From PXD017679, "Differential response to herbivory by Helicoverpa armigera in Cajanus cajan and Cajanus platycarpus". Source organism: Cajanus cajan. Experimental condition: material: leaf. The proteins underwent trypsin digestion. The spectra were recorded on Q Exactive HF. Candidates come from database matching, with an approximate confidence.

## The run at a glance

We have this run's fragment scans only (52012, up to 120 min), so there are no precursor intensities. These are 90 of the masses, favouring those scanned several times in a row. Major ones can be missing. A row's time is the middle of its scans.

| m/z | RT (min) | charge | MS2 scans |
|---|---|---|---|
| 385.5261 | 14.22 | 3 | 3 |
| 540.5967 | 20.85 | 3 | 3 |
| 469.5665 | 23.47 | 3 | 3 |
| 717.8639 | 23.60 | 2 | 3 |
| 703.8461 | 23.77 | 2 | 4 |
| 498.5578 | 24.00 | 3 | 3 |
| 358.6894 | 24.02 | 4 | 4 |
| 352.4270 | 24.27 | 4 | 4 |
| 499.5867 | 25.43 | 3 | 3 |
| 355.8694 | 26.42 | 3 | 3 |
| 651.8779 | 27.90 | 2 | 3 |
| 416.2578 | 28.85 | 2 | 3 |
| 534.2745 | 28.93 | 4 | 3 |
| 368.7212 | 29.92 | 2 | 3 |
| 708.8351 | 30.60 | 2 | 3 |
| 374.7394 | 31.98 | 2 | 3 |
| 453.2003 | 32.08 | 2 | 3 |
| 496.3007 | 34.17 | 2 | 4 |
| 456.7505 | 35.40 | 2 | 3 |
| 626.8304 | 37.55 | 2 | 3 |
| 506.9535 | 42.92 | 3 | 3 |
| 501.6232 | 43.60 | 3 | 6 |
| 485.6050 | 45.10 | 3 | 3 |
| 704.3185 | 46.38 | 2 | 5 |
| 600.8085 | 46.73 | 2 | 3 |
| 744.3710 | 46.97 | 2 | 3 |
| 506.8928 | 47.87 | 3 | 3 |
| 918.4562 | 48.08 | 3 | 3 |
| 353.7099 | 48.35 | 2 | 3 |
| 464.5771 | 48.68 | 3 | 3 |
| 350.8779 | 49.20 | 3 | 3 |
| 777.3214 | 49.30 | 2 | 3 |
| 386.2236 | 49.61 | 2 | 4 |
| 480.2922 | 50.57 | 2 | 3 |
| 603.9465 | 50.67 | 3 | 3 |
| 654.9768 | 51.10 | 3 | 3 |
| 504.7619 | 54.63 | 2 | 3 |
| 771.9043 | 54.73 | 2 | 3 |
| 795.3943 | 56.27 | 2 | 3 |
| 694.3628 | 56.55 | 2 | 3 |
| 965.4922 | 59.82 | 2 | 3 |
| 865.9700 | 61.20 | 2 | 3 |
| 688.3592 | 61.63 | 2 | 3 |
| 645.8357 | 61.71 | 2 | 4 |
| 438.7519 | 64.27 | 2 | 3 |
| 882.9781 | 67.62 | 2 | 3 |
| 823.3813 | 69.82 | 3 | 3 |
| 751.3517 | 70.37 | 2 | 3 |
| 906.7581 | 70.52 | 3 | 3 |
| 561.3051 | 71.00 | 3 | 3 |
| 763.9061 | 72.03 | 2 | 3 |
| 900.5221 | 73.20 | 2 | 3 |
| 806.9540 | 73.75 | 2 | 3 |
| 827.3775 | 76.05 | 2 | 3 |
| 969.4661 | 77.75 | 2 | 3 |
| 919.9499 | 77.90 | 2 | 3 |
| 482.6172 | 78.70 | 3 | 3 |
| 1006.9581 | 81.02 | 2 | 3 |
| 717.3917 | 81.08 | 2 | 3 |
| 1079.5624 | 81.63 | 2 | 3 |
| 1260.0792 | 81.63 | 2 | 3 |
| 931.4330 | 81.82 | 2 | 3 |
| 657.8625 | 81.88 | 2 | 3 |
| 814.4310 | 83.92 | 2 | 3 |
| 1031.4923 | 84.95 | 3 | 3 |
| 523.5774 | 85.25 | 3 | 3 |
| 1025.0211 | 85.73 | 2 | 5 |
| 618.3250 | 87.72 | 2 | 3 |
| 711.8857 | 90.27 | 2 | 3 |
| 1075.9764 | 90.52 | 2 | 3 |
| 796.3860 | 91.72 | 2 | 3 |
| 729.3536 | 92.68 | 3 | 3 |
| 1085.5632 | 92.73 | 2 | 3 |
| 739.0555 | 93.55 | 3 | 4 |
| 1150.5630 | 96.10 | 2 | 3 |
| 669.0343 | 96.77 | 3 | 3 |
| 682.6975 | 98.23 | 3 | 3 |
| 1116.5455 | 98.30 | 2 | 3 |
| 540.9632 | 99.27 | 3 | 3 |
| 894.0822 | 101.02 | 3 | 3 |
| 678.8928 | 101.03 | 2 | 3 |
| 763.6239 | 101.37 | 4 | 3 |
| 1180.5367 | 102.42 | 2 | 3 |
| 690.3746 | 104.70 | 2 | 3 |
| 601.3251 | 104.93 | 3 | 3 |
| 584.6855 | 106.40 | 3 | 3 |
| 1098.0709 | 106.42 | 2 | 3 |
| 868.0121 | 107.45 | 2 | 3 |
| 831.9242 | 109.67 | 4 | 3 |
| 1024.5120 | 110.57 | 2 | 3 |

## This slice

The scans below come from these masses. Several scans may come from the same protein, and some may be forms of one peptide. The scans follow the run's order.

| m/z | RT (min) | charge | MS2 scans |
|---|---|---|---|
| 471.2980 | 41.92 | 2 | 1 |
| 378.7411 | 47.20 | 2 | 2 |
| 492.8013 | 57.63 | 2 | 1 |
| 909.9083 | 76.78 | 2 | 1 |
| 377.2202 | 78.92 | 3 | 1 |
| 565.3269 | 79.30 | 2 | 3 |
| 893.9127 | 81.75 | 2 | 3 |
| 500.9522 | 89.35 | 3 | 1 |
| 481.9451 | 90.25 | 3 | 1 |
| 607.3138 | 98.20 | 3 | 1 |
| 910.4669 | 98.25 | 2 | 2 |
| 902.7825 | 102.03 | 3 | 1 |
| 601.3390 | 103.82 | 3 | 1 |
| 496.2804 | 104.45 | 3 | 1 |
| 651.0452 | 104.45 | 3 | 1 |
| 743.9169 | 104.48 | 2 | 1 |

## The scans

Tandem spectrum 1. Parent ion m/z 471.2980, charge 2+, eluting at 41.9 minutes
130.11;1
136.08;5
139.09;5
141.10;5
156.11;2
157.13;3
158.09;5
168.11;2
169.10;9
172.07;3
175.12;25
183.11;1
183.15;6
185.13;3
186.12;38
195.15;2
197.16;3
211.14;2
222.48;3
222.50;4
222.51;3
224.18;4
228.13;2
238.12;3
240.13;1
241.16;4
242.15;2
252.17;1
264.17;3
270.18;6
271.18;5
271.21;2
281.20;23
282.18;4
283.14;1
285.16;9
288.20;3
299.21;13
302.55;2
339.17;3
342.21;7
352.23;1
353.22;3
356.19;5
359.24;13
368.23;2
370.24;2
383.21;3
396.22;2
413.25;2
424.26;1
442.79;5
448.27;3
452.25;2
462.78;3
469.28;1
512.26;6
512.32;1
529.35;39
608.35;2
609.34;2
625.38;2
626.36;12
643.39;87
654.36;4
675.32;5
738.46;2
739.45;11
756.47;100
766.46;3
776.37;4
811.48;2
Putative peptide: GKLNGIALR, probability 0.99
Protein: Glyceraldehyde-3-phosphate dehydrogenase (KK1_044143, A0A151QX09)
Peak annotations: y1+ at 175.12, y2+ at 288.20, y3+ at 359.24, y5+ at 529.35, y6+ at 643.39, y7+ at 756.47, y8++ at 442.79, b2+ at 186.12, b3+ at 299.21, b4+ at 413.25, y1-NH3+ at 158.09, y2-NH3+ at 271.18, y3-NH3+ at 342.21, y5-NH3+ at 512.32, y6-NH3+ at 626.36, y7-NH3+ at 739.45, b2-H2O+ at 168.11, b2-NH3+ at 169.10, b3-H2O+ at 281.20, b3-NH3+ at 282.18, b4-NH3+ at 396.22, a3+ at 271.21, p-NH3++ at 462.78, internal-IA-CO at 157.13, internal-NG at 172.07, internal-IA at 185.13, internal-LN at 228.13, internal-GIA at 242.15, internal-LNG at 285.16, internal-NGIA at 356.19

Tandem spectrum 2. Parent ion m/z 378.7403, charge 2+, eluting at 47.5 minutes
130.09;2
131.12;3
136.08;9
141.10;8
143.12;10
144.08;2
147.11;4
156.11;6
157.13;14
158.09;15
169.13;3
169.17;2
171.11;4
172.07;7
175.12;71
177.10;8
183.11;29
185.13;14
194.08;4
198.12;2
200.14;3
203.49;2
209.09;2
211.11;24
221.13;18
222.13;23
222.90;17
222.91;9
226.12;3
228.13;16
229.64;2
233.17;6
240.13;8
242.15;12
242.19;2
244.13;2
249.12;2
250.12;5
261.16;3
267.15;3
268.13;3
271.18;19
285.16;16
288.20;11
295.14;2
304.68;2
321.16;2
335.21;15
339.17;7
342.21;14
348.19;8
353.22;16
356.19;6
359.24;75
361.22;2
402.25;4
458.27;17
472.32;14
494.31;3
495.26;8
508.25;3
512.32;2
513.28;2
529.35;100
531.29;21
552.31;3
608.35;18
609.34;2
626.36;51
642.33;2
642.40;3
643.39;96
Against scan 1, the neutral mass is about 185.12 Da lighter. Recurring here: scan 1's y1+, y2+, y3+, y5+ and y6+. Moved by the same mass: scan 1's b4+ to 228.13 (b2+ here).
Putative peptide: LNGIALR, probability 0.99
Protein: Glyceraldehyde-3-phosphate dehydrogenase (KK1_044143, A0A151QX09)
Peak annotations: y1+ at 175.12, y2+ at 288.20, y3+ at 359.24, y4+ at 472.32, y5+ at 529.35, y6+ at 643.39, b2+ at 228.13, b3+ at 285.16, y1-NH3+ at 158.09, y2-NH3+ at 271.18, y3-NH3+ at 342.21, y5-NH3+ at 512.32, y6-NH3+ at 626.36, b2-NH3+ at 211.11, b3-H2O+ at 267.15, b3-NH3+ at 268.13, a2+ at 200.14, internal-GI-CO at 143.12, internal-NG-CO at 144.08, internal-IA-CO at 157.13, internal-GI at 171.11, internal-NG at 172.07, internal-IA at 185.13, internal-GIA at 242.15, internal-NGIA at 356.19

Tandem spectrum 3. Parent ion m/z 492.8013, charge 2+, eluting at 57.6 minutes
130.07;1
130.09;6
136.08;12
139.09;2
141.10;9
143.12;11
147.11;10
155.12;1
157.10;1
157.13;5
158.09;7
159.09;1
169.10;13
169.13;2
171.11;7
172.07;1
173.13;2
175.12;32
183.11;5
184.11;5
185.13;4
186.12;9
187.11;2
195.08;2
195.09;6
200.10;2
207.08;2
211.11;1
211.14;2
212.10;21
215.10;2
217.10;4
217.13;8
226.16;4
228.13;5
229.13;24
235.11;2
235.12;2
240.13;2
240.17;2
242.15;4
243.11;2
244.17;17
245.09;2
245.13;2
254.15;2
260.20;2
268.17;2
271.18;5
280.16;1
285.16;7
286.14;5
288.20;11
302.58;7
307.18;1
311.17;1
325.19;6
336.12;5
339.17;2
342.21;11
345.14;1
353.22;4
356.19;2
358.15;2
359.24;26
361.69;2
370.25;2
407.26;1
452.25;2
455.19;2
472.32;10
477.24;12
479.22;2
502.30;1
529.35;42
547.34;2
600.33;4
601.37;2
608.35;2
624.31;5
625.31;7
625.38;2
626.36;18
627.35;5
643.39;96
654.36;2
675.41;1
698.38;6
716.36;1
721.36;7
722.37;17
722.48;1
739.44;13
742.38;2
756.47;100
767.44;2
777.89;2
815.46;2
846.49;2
Putative peptide: GK[+43.0058]LNGIALR, probability 0.45; alternatively [+43.0058]-GKLNGIALR, probability 0.40
The site of the modification is ambiguous.
Protein: Glyceraldehyde-3-phosphate dehydrogenase (KK1_044143, A0A151QX09)
Peak annotations, taking the likeliest candidate: y1+ at 175.12, y2+ at 288.20, y3+ at 359.24, y4+ at 472.32, y5+ at 529.35, y6+ at 643.39, y7+ at 756.47, b2+ at 229.13, b3+ at 342.21, b6+ at 626.36, y1-NH3+ at 158.09, y2-NH3+ at 271.18, y7-NH3+ at 739.44, b2-NH3+ at 212.10, b3-NH3+ at 325.19, b6-H2O+ at 608.35, internal-GI-CO at 143.12, internal-IA-CO at 157.13, internal-GI at 171.11, internal-NG at 172.07, internal-IA at 185.13, internal-LN at 228.13, internal-GIA at 242.15, internal-LNG at 285.16, internal-NGIA at 356.19

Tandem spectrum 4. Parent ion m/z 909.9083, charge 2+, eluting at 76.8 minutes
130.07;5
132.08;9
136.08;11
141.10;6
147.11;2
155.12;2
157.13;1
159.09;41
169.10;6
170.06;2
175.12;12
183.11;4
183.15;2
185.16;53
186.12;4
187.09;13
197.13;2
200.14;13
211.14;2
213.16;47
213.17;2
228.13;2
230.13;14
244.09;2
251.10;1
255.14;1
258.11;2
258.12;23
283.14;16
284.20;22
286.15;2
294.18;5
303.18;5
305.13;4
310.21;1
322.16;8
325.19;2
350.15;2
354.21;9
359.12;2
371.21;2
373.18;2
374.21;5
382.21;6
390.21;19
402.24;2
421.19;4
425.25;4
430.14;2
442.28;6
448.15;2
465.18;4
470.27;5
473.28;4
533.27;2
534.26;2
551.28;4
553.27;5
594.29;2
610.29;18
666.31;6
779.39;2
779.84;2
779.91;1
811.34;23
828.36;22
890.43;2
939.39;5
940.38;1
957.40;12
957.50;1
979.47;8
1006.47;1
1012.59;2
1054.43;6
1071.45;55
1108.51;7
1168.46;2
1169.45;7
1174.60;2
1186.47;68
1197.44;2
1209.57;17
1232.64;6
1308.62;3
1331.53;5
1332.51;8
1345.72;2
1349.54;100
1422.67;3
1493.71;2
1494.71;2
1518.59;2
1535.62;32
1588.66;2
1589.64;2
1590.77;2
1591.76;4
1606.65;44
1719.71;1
Putative peptide: VIAWYDNEW[+31.9898]GYSQR, probability 0.90
Protein: Glyceraldehyde-3-phosphate dehydrogenase (KK1_044143, A0A151QX09)
Peak annotations: y1+ at 175.12, y2+ at 303.18, y3+ at 390.21, y4+ at 553.27, y5+ at 610.29, y6+ at 828.36, y7+ at 957.40, y8+ at 1071.45, y9+ at 1186.47, y10+ at 1349.54, y11+ at 1535.62, y12+ at 1606.65, b2+ at 213.16, b3+ at 284.20, b4+ at 470.27, y2-NH3+ at 286.15, y3-NH3+ at 373.18, y6-NH3+ at 811.34, y7-H2O+ at 939.39, y7-NH3+ at 940.38, y8-NH3+ at 1054.43, y9-H2O+ at 1168.46, y9-NH3+ at 1169.45, y10-H2O+ at 1331.53, y10-NH3+ at 1332.51, y11-NH3+ at 1518.59, y12-NH3+ at 1589.64, a2+ at 185.16, a4+ at 442.28, internal-AW-CO at 230.13, internal-NE at 244.09, internal-YS at 251.10, internal-AW at 258.12, internal-WY-CO at 322.16, internal-WY at 350.15, internal-DNE at 359.12, internal-IAW at 371.21, internal-AWY at 421.19, internal-WYD at 465.18, imm. Y at 136.08, imm. W at 159.09

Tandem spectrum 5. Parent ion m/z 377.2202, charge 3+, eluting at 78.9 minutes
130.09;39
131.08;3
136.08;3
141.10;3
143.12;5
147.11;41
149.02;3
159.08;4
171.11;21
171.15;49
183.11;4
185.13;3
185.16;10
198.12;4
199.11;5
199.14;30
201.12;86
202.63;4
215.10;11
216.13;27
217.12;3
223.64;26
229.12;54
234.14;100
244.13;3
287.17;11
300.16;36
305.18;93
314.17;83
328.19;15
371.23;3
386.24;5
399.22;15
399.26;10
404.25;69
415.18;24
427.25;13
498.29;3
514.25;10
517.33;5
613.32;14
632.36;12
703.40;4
Putative peptide: VVDLADIVASK, probability 0.99
Protein: Glyceraldehyde-3-phosphate dehydrogenase (KK1_044143, A0A151QX09)
Peak annotations: y1+ at 147.11, y2+ at 234.14, y3+ at 305.18, y4+ at 404.25, y4++ at 202.63, y5+ at 517.33, y6+ at 632.36, y7+ at 703.40, b2+ at 199.14, b3+ at 314.17, b4+ at 427.25, b5+ at 498.29, b6+ at 613.32, y1-NH3+ at 130.09, y2-H2O+ at 216.13, y2-NH3+ at 217.12, y3-H2O+ at 287.17, y4-H2O+ at 386.24, a2+ at 171.15, a4+ at 399.26, internal-AS-CO at 131.08, internal-VA-CO at 143.12, internal-AS at 159.08, internal-VA at 171.11, internal-LA at 185.13, internal-DL-CO at 201.12, internal-VD at 215.10, internal-DL at 229.12, internal-DLA at 300.16, internal-VDL at 328.19, internal-IVAS at 371.23, internal-VDLA at 399.22, internal-DLAD at 415.18

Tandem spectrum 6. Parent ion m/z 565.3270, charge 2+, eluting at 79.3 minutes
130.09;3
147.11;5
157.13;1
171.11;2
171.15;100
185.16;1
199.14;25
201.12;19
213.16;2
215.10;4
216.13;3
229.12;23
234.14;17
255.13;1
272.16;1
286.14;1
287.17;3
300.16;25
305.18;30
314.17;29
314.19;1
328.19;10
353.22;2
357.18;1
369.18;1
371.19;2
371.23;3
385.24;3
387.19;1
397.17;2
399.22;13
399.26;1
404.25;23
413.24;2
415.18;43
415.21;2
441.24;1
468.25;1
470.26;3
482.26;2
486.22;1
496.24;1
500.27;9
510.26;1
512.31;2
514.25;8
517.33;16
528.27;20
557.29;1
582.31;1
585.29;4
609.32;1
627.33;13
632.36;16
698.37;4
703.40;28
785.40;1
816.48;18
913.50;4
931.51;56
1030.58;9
The same neutral mass as scan 5, in a different charge state and at about the same time. Recurring here: scan 5's b3+, y1+, y2+, y3+, y4+, y5+, y6+ and y7+.
Putative peptide: VVDLADIVASK, probability 0.99
Protein: Glyceraldehyde-3-phosphate dehydrogenase (KK1_044143, A0A151QX09)
Peak annotations: y1+ at 147.11, y2+ at 234.14, y3+ at 305.18, y4+ at 404.25, y5+ at 517.33, y6+ at 632.36, y7+ at 703.40, y8+ at 816.48, y9+ at 931.51, y10+ at 1030.58, b2+ at 199.14, b3+ at 314.17, y1-NH3+ at 130.09, y2-H2O+ at 216.13, y3-H2O+ at 287.17, y9-H2O+ at 913.50, a2+ at 171.15, internal-VA at 171.11, internal-IV-CO at 185.16, internal-DL-CO at 201.12, internal-IV at 213.16, internal-VD at 215.10, internal-DL at 229.12, internal-DLA at 300.16, internal-VDL at 328.19, internal-IVAS at 371.23, internal-VDLA at 399.22, internal-LADI at 413.24, internal-DLAD at 415.18

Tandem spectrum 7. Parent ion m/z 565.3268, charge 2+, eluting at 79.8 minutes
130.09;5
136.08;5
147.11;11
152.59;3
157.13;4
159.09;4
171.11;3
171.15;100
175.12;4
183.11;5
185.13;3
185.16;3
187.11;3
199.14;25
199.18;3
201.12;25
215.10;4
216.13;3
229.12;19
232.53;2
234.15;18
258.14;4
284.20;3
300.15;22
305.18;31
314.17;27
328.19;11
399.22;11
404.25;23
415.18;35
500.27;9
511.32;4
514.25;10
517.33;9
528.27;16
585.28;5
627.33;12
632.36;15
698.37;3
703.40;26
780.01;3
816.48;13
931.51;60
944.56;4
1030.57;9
Same neutral mass as scan 5, in a different charge state. Shared peaks include that scan's b3+, y1+, y2+, y3+, y4+, y5+, y6+ and y7+.
Putative peptide: VVDLADIVASK, probability 0.99
Protein: Glyceraldehyde-3-phosphate dehydrogenase (KK1_044143, A0A151QX09)
Peak annotations: y1+ at 147.11, y2+ at 234.15, y3+ at 305.18, y4+ at 404.25, y5+ at 517.33, y6+ at 632.36, y7+ at 703.40, y8+ at 816.48, y9+ at 931.51, b2+ at 199.14, b3+ at 314.17, y1-NH3+ at 130.09, y2-H2O+ at 216.13, a2+ at 171.15, internal-LA-CO at 157.13, internal-VA at 171.11, internal-LA at 185.13, internal-VD-CO at 187.11, internal-DL-CO at 201.12, internal-VD at 215.10, internal-DL at 229.12, internal-VAS at 258.14, internal-IVA at 284.20, internal-DLA at 300.15, internal-VDL at 328.19, internal-VDLA at 399.22, internal-DLAD at 415.18

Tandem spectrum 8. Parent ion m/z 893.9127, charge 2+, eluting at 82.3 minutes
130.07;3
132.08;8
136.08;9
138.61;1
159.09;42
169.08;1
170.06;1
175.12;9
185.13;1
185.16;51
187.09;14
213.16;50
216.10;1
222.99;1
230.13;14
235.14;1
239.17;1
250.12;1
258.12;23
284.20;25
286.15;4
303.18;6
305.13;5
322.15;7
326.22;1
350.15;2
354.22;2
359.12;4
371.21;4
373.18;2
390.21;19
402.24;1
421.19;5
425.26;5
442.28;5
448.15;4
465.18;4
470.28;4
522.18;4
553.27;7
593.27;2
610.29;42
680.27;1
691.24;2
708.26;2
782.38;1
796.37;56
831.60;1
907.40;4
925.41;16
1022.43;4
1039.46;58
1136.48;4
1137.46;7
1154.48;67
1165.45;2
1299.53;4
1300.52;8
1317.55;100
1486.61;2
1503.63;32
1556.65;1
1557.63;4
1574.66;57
Compared with scan 4, this peptide measures about 31.99 Da lighter. Recurring here: that scan's b2+, b3+, b4+, y1+, y2+, y3+, y4+ and y5+. Moved by the same mass: scan 4's y6+ to 796.37, y7+ to 925.41, y8+ to 1039.46, y9+ to 1154.48, y10+ to 1317.55.
Putative peptide: VIAWYDNEWGYSQR, probability 0.99
Protein: Glyceraldehyde-3-phosphate dehydrogenase (KK1_044143, A0A151QX09)
Peak annotations: y1+ at 175.12, y2+ at 303.18, y3+ at 390.21, y4+ at 553.27, y5+ at 610.29, y6+ at 796.37, y7+ at 925.41, y8+ at 1039.46, y9+ at 1154.48, y10+ at 1317.55, y11+ at 1503.63, y12+ at 1574.66, b2+ at 213.16, b3+ at 284.20, b4+ at 470.28, y2-NH3+ at 286.15, y3-NH3+ at 373.18, y5-NH3+ at 593.27, y7-H2O+ at 907.40, y8-NH3+ at 1022.43, y9-H2O+ at 1136.48, y9-NH3+ at 1137.46, y10-H2O+ at 1299.53, y10-NH3+ at 1300.52, y11-NH3+ at 1486.61, y12-H2O+ at 1556.65, y12-NH3+ at 1557.63, a2+ at 185.16, a4+ at 442.28, internal-IA at 185.13, internal-SQ at 216.10, internal-AW-CO at 230.13, internal-AW at 258.12, internal-WY-CO at 322.15, internal-WY at 350.15, internal-DNE at 359.12, internal-IAW at 371.21, internal-AWY at 421.19, internal-WYD at 465.18, internal-YDNE at 522.18, imm. Y at 136.08, imm. W at 159.09

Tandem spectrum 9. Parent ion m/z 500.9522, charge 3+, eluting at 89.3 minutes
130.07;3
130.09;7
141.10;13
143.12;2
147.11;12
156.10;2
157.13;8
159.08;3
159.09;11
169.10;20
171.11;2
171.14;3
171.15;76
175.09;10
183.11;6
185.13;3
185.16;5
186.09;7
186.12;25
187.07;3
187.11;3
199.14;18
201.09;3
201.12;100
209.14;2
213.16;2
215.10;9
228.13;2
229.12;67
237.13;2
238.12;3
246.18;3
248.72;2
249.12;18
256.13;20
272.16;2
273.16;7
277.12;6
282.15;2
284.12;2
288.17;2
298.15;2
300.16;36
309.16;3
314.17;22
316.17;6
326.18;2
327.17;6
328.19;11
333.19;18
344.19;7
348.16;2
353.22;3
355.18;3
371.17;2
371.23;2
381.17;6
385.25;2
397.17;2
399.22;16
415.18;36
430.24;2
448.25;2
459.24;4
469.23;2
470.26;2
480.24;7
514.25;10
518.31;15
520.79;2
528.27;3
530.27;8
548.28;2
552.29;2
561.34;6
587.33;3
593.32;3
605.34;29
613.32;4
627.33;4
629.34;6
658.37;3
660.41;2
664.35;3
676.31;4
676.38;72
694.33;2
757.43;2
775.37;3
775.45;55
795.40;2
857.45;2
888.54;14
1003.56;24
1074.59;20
Relative to scan 6, the neutral mass is about 371.20 Da heavier. Shared peaks include that scan's b2+, b3+ and y1+. Shifted by that mass: that scan's y2+ to 605.34 (y4+ here), y3+ to 676.38 (y5+ here), y4+ to 775.45 (y6+ here), y5+ to 888.54 (y7+ here), y6+ to 1003.56 (y8+ here).
Putative peptide: VVDLADIVASK[+57.0215]WK, probability 0.90
Protein: Glyceraldehyde-3-phosphate dehydrogenase (KK1_044143, A0A151QX09)
Peak annotations: y1+ at 147.11, y2+ at 333.19, y3+ at 518.31, y4+ at 605.34, y5+ at 676.38, y6+ at 775.45, y7+ at 888.54, y8+ at 1003.56, y9+ at 1074.59, b2+ at 199.14, b3+ at 314.17, b6+ at 613.32, y1-NH3+ at 130.09, y2-NH3+ at 316.17, y4-H2O+ at 587.33, y5-H2O+ at 658.37, y6-H2O+ at 757.43, a2+ at 171.15, internal-VA-CO at 143.12, internal-LA-CO at 157.13, internal-AS at 159.08, internal-VA at 171.11, internal-LA at 185.13, internal-IV-CO at 185.16, internal-AD at 187.07, internal-VD-CO at 187.11, internal-DL-CO at 201.12, internal-IV at 213.16, internal-VD at 215.10, internal-DL at 229.12, internal-SK[+57.0215] at 273.16, internal-DLA at 300.16, internal-ASK[+57.0215]-H2O at 326.18, internal-VDL at 328.19, internal-ASK[+57.0215] at 344.19, internal-IVAS at 371.23, internal-VDLA at 399.22, internal-DLAD at 415.18, internal-SK[+57.0215]W at 459.24, internal-ASK[+57.0215]W at 530.27, imm. W at 159.09

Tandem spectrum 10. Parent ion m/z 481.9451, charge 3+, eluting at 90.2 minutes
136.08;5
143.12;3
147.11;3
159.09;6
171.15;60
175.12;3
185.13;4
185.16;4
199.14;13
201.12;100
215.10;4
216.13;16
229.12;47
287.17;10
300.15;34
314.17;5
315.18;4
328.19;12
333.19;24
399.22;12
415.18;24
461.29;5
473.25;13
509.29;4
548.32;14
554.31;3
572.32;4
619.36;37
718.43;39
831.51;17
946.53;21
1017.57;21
Relative to scan 9, this peptide measures about 57.02 Da lighter. Recurring here: that scan's b2+, b3+, y1+ and y2+. Moved by the same mass: scan 9's y3+ to 461.29, y4+ to 548.32, y5+ to 619.36, y6+ to 718.43, y7+ to 831.51.
Putative peptide: VVDLADIVASKWK, probability 0.99
Protein: Glyceraldehyde-3-phosphate dehydrogenase (KK1_044143, A0A151QX09)
Peak annotations: y1+ at 147.11, y2+ at 333.19, y3+ at 461.29, y4+ at 548.32, y5+ at 619.36, y6+ at 718.43, y7+ at 831.51, y8+ at 946.53, y9+ at 1017.57, y9++ at 509.29, b2+ at 199.14, b3+ at 314.17, y2-H2O+ at 315.18, a2+ at 171.15, internal-LA at 185.13, internal-DL-CO at 201.12, internal-VD at 215.10, internal-SK at 216.13, internal-DL at 229.12, internal-ASK at 287.17, internal-DLA at 300.15, internal-VDL at 328.19, internal-VDLA at 399.22, internal-DLAD at 415.18, internal-ASKW at 473.25, imm. W at 159.09

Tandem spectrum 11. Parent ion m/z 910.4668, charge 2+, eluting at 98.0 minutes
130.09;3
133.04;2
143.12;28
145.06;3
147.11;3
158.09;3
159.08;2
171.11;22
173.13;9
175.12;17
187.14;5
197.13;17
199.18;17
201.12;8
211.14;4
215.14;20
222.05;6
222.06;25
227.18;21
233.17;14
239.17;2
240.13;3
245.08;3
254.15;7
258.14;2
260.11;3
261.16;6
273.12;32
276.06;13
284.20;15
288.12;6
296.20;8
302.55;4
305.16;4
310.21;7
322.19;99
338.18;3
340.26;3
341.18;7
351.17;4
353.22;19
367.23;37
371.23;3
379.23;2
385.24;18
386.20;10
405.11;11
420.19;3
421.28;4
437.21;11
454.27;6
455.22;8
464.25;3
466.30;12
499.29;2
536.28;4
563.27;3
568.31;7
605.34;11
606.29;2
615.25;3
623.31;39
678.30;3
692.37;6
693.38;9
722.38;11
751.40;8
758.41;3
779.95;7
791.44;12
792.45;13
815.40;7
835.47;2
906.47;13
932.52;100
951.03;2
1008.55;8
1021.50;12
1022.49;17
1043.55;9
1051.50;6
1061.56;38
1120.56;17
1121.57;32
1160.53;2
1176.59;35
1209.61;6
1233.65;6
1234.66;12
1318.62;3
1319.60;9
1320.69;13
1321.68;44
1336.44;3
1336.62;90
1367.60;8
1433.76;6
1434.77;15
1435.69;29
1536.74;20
Putative peptide: GILTVC[+57.0215]DEPLVSVDFR, probability 0.99
Protein: Glyceraldehyde-3-phosphate dehydrogenase (KK1_044143, A0A151QX09)
Peak annotations: y1+ at 175.12, y2+ at 322.19, y3+ at 437.21, y4+ at 536.28, y5+ at 623.31, y6+ at 722.38, y7+ at 835.47, y8+ at 932.52, y9+ at 1061.56, y10+ at 1176.59, y11+ at 1336.62, y12+ at 1435.69, y13+ at 1536.74, b2+ at 171.11, b3+ at 284.20, b4+ at 385.24, y1-NH3+ at 158.09, y2-NH3+ at 305.16, y3-NH3+ at 420.19, y5-NH3+ at 606.29, y9-H2O+ at 1043.55, y11-NH3+ at 1319.60, b4-H2O+ at 367.23, b5-H2O+ at 466.30, a2+ at 143.12, internal-TV-CO at 173.13, internal-LT-CO at 187.14, internal-LT-H2O at 197.13, internal-IL-CO at 199.18, internal-TV at 201.12, internal-PL at 211.14, internal-LT at 215.14, internal-IL at 227.18, internal-DE at 245.08, internal-VC[+57.0215] at 260.11, internal-C[+57.0215]D at 276.06, internal-PLV at 310.21, internal-C[+57.0215]DE at 405.11, imm. C(cam) at 133.04
Further peaks fit a co-eluting peptide: SGQLLSIVDDVSPGIYR [z=2] - b2+ at 145.06, b3+ at 273.12, y2+ at 338.18, b4+ at 386.20, b5+ at 499.29, y5+ at 605.34, y6+ at 692.37, y7+ at 791.44, y8+ at 906.47, y10+ at 1120.56, y11+ at 1233.65, y13+ at 1433.76

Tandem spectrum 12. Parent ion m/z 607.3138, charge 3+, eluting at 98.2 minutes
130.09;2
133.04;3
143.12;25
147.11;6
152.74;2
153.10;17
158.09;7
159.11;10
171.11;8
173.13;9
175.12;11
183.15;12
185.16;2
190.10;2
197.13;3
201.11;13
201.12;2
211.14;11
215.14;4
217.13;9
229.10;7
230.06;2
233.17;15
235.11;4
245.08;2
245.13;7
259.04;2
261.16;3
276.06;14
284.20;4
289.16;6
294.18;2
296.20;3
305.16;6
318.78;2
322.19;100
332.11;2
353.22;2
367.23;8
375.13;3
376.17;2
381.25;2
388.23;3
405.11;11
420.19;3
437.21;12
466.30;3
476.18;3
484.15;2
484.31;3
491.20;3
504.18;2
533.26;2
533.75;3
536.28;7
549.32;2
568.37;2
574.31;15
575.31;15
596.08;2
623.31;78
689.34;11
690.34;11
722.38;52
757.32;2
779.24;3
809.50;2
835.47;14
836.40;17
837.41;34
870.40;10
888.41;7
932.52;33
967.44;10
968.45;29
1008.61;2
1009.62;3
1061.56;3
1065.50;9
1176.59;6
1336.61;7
The same neutral mass as scan 11, at another charge and at about the same time. Shared peaks include scan 11's y4+, y5+, y6+, y7+, y8+, y9+, y10+ and y11+.
Putative peptide: GILTVC[+57.0215]DEPLVSVDFR, probability 0.99
Protein: Glyceraldehyde-3-phosphate dehydrogenase (KK1_044143, A0A151QX09)
Peak annotations: y1+ at 175.12, y2+ at 322.19, y3+ at 437.21, y4+ at 536.28, y5+ at 623.31, y6+ at 722.38, y7+ at 835.47, y8+ at 932.52, y9+ at 1061.56, y10+ at 1176.59, y11+ at 1336.61, b2+ at 171.11, b3+ at 284.20, b5+ at 484.31, b8+ at 888.41, y1-NH3+ at 158.09, y2-NH3+ at 305.16, y3-NH3+ at 420.19, b2-H2O+ at 153.10, b4-H2O+ at 367.23, b5-H2O+ at 466.30, b8-H2O+ at 870.40, a2+ at 143.12, internal-TV-CO at 173.13, internal-PL-CO at 183.15, internal-LT-H2O at 197.13, internal-TV at 201.12, internal-PL at 211.14, internal-LT at 215.14, internal-DE at 245.08, internal-C[+57.0215]D at 276.06, internal-VC[+57.0215]D at 375.13, internal-C[+57.0215]DE at 405.11, internal-TVC[+57.0215]D at 476.18, internal-VC[+57.0215]DE at 504.18, imm. C(cam) at 133.04
Further peaks fit a co-eluting peptide: FPMFDWVGGR [z=2] - b2+ at 245.13, y3+ at 289.16, b3+ at 376.17, y4+ at 388.23, y5+ at 574.31, y6+ at 689.34, y7+ at 836.40, y8+ at 967.44

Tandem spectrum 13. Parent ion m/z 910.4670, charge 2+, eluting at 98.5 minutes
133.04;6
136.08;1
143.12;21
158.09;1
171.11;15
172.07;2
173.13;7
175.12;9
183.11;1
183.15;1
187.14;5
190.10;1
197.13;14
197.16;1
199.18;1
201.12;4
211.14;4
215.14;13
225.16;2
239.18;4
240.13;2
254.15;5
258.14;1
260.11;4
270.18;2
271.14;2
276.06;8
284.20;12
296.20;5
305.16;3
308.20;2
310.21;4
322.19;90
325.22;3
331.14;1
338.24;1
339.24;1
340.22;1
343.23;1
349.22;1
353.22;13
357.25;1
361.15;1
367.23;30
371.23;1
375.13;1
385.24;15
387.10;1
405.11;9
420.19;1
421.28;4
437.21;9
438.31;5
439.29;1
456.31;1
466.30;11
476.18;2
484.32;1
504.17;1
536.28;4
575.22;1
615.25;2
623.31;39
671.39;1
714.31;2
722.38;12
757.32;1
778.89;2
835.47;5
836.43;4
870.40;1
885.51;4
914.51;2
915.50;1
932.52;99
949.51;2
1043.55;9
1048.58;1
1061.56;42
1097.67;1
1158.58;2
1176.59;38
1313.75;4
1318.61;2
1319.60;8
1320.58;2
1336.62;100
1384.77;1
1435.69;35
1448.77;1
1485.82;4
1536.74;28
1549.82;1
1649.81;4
Same neutral mass as scan 12, at another charge and at about the same time. Recurring here: that scan's y4+, y5+, y6+, y7+, y8+, y9+, y10+ and y11+.
Putative peptide: GILTVC[+57.0215]DEPLVSVDFR, probability 0.99
Protein: Glyceraldehyde-3-phosphate dehydrogenase (KK1_044143, A0A151QX09)
Peak annotations: y1+ at 175.12, y2+ at 322.19, y3+ at 437.21, y4+ at 536.28, y5+ at 623.31, y6+ at 722.38, y7+ at 835.47, y8+ at 932.52, y9+ at 1061.56, y10+ at 1176.59, y11+ at 1336.62, y12+ at 1435.69, y13+ at 1536.74, y14+ at 1649.81, b2+ at 171.11, b3+ at 284.20, b4+ at 385.24, b5+ at 484.32, y1-NH3+ at 158.09, y2-NH3+ at 305.16, y3-NH3+ at 420.19, y8-H2O+ at 914.51, y8-NH3+ at 915.50, y9-H2O+ at 1043.55, y10-H2O+ at 1158.58, y11-H2O+ at 1318.61, y11-NH3+ at 1319.60, b4-H2O+ at 367.23, b5-H2O+ at 466.30, b8-H2O+ at 870.40, a2+ at 143.12, a4+ at 357.25, a5+ at 456.31, internal-TV-CO at 173.13, internal-TV-H2O at 183.11, internal-PL-CO at 183.15, internal-LT-CO at 187.14, internal-LT-H2O at 197.13, internal-TV at 201.12, internal-PL at 211.14, internal-LT at 215.14, internal-VC[+57.0215] at 260.11, internal-C[+57.0215]D at 276.06, internal-PLV at 310.21, internal-TVC[+57.0215] at 361.15, internal-VC[+57.0215]D at 375.13, internal-C[+57.0215]DE-H2O at 387.10, internal-C[+57.0215]DE at 405.11, internal-TVC[+57.0215]D at 476.18, internal-VC[+57.0215]DE at 504.17, imm. C(cam) at 133.04

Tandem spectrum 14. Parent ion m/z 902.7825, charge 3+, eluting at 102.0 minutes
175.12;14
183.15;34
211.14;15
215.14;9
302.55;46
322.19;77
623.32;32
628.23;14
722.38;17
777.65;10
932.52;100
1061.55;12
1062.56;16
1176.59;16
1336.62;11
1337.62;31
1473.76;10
Against scan 12, this peptide measures about 886.41 Da heavier. The peaks in common include that scan's y1+, y2+, y5+, y6+, y8+, y10+ and y11+.
Putative peptide: ESADNELKGILTVC[+57.0215]DEPLVSVDFR, probability 0.90
Protein: Glyceraldehyde-3-phosphate dehydrogenase (KK1_044143, A0A151QX09)
Peak annotations: y1+ at 175.12, y2+ at 322.19, y5+ at 623.32, y6+ at 722.38, y8+ at 932.52, y10+ at 1176.59, y11+ at 1336.62, b6-H2O+ at 628.23, internal-PL-CO at 183.15, internal-PL at 211.14, internal-LT at 215.14

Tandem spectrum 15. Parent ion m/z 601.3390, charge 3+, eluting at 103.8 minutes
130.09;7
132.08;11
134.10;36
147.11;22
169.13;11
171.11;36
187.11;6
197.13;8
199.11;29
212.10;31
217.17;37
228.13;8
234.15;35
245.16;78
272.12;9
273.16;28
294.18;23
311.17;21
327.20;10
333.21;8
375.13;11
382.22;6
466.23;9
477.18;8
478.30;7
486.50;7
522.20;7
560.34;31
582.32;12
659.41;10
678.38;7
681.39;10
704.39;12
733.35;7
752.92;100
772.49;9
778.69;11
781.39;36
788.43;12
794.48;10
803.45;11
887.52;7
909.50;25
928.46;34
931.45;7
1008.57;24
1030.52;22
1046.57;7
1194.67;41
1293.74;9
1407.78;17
Putative peptide: VPTPNVSVVDLVVQVSK + a sodium ion in place of a proton (+21.982 Da) (site open), probability 0.90
Protein: Glyceraldehyde-3-phosphate dehydrogenase (KK1_044143, A0A151QX09)
Peak annotations: y1+ at 147.11, y2+ at 234.15, y3+ at 333.21, y5+ at 560.34, y6+ at 659.41, y7+ at 772.49, y8+ at 909.50, y9+ at 1008.57, y11+ at 1194.67, y12+ at 1293.74, y13+ at 1407.78, y13++ at 704.39, y14++ at 752.92, y15++ at 803.45, b2+ at 197.13, b10+ at 1030.52, y1-NH3+ at 130.09, a2+ at 169.13, internal-PT-CO at 171.11, internal-VS at 187.11, internal-PT at 199.11, internal-PN at 212.10, internal-VQ at 228.13, internal-PNV at 311.17, internal-VVQ at 327.20

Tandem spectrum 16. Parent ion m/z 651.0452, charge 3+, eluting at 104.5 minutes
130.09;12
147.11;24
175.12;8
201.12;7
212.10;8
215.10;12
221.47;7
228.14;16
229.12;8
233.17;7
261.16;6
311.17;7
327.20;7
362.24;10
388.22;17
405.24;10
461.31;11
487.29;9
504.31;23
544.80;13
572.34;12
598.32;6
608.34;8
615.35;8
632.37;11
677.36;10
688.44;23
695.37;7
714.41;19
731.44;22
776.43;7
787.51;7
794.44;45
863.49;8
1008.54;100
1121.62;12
Putative peptide: VPTPNVSVVDLVVQVSK[+43.0058]K, probability 0.90
Protein: Glyceraldehyde-3-phosphate dehydrogenase (KK1_044143, A0A151QX09)
Peak annotations: y1+ at 147.11, y3+ at 405.24, y4+ at 504.31, y5+ at 632.37, y6+ at 731.44, b6+ at 608.34, b7+ at 695.37, b8+ at 794.44, b10+ at 1008.54, b11+ at 1121.62, y1-NH3+ at 130.09, y3-NH3+ at 388.22, y4-NH3+ at 487.29, y5-NH3+ at 615.35, y6-NH3+ at 714.41, b7-H2O+ at 677.36, b8-H2O+ at 776.43, internal-DL-CO at 201.12, internal-PN at 212.10, internal-VD at 215.10, internal-VQ at 228.14, internal-DL at 229.12, internal-PNV at 311.17, internal-VVQ at 327.20

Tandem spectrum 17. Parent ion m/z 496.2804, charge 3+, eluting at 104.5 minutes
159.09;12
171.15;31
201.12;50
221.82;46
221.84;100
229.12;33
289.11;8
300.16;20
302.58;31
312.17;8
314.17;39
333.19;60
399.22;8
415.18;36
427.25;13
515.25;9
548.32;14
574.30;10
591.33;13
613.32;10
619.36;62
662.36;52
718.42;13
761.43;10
Compared with scan 9, the neutral mass is about 14.02 Da lighter. The peaks in common include that scan's b3+, b6+ and y2+. Shifted by that mass: scan 9's y4+ to 591.33, y5+ to 662.36, y6+ to 761.43.
Putative peptide: VVDLADIVASK[+43.0058]WK, probability 0.90
Protein: Glyceraldehyde-3-phosphate dehydrogenase (KK1_044143, A0A151QX09)
Peak annotations: y2+ at 333.19, y4+ at 591.33, y5+ at 662.36, y6+ at 761.43, b3+ at 314.17, b4+ at 427.25, b6+ at 613.32, y4-NH3+ at 574.30, a2+ at 171.15, internal-DLA at 300.16, internal-VDLA at 399.22, internal-DLAD at 415.18, imm. W at 159.09

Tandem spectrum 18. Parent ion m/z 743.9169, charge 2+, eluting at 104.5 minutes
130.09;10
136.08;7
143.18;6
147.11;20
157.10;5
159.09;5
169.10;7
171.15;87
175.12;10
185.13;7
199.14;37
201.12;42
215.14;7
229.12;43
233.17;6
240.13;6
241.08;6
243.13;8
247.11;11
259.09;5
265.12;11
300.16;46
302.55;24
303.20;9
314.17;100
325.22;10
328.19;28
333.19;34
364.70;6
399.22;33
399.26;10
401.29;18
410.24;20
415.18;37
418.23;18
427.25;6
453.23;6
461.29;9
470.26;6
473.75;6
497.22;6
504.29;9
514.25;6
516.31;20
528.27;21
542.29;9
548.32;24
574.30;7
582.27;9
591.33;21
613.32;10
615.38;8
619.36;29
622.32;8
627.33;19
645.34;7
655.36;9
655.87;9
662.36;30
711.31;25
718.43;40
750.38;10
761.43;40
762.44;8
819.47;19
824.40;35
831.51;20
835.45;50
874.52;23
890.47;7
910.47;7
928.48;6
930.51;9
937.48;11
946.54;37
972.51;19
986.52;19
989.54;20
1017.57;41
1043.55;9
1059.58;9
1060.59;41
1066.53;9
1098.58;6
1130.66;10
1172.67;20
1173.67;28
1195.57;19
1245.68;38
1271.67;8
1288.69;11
Same neutral mass as scan 17, at another charge and at about the same time. The peaks in common include scan 17's b3+, b4+, b6+, y2+, y4+, y5+ and y6+.
Putative peptide: VVDLADIVASK[+43.0058]WK, probability 0.90
Protein: Glyceraldehyde-3-phosphate dehydrogenase (KK1_044143, A0A151QX09)
Peak annotations: y1+ at 147.11, y2+ at 333.19, y3+ at 504.29, y4+ at 591.33, y5+ at 662.36, y6+ at 761.43, y7+ at 874.52, y8+ at 989.54, y9+ at 1060.59, y10+ at 1173.67, y11+ at 1288.69, b2+ at 199.14, b3+ at 314.17, b4+ at 427.25, b6+ at 613.32, y1-NH3+ at 130.09, y4-NH3+ at 574.30, y5-NH3+ at 645.34, y8-NH3+ at 972.51, y9-NH3+ at 1043.55, y11-NH3+ at 1271.67, a2+ at 171.15, a4+ at 399.26, internal-DLA at 300.16, internal-VDL at 328.19, internal-VDLA at 399.22, internal-DLAD at 415.18, imm. W at 159.09

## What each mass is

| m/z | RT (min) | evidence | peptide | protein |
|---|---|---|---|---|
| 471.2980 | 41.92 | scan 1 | GKLNGIALR | Glyceraldehyde-3-phosphate dehydrogenase (A0A151QX09) |
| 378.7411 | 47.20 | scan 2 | LNGIALR | Glyceraldehyde-3-phosphate dehydrogenase (A0A151QX09) |
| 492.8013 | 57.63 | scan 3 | GK[+43.0058]LNGIALR (site uncertain) | Glyceraldehyde-3-phosphate dehydrogenase (A0A151QX09) |
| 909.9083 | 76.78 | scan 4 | VIAWYDNEW[+31.9898]GYSQR | Glyceraldehyde-3-phosphate dehydrogenase (A0A151QX09) |
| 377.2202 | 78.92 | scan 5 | VVDLADIVASK | Glyceraldehyde-3-phosphate dehydrogenase (A0A151QX09) |
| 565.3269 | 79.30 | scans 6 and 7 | VVDLADIVASK | Glyceraldehyde-3-phosphate dehydrogenase (A0A151QX09) |
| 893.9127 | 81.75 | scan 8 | VIAWYDNEWGYSQR | Glyceraldehyde-3-phosphate dehydrogenase (A0A151QX09) |
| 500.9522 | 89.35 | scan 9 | VVDLADIVASK[+57.0215]WK | Glyceraldehyde-3-phosphate dehydrogenase (A0A151QX09) |
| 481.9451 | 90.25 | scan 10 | VVDLADIVASKWK | Glyceraldehyde-3-phosphate dehydrogenase (A0A151QX09) |
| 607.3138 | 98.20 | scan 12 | GILTVC[+57.0215]DEPLVSVDFR | Glyceraldehyde-3-phosphate dehydrogenase (A0A151QX09) |
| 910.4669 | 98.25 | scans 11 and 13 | GILTVC[+57.0215]DEPLVSVDFR | Glyceraldehyde-3-phosphate dehydrogenase (A0A151QX09) |
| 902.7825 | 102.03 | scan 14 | ESADNELKGILTVC[+57.0215]DEPLVSVDFR | Glyceraldehyde-3-phosphate dehydrogenase (A0A151QX09) |
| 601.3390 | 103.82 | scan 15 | VPTPNVSVVDLVVQVSK with a sodium ion in place of a proton (+21.982 Da) (unlocalised) | Glyceraldehyde-3-phosphate dehydrogenase (A0A151QX09) |
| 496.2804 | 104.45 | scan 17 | VVDLADIVASK[+43.0058]WK | Glyceraldehyde-3-phosphate dehydrogenase (A0A151QX09) |
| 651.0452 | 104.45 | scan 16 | VPTPNVSVVDLVVQVSK[+43.0058]K | Glyceraldehyde-3-phosphate dehydrogenase (A0A151QX09) |
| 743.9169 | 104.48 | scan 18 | VVDLADIVASK[+43.0058]WK | Glyceraldehyde-3-phosphate dehydrogenase (A0A151QX09) |

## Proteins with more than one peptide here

- Scans 1, 2, 3, 4, 5, 6, 7, 8, 9, 10, 11, 12, 13, 14, 15, 16, 17 and 18: 9 peptides of Glyceraldehyde-3-phosphate dehydrogenase (KK1_044143, A0A151QX09). These scans cover residues 293-319, 331-354 and 377-403 of its 403 residues.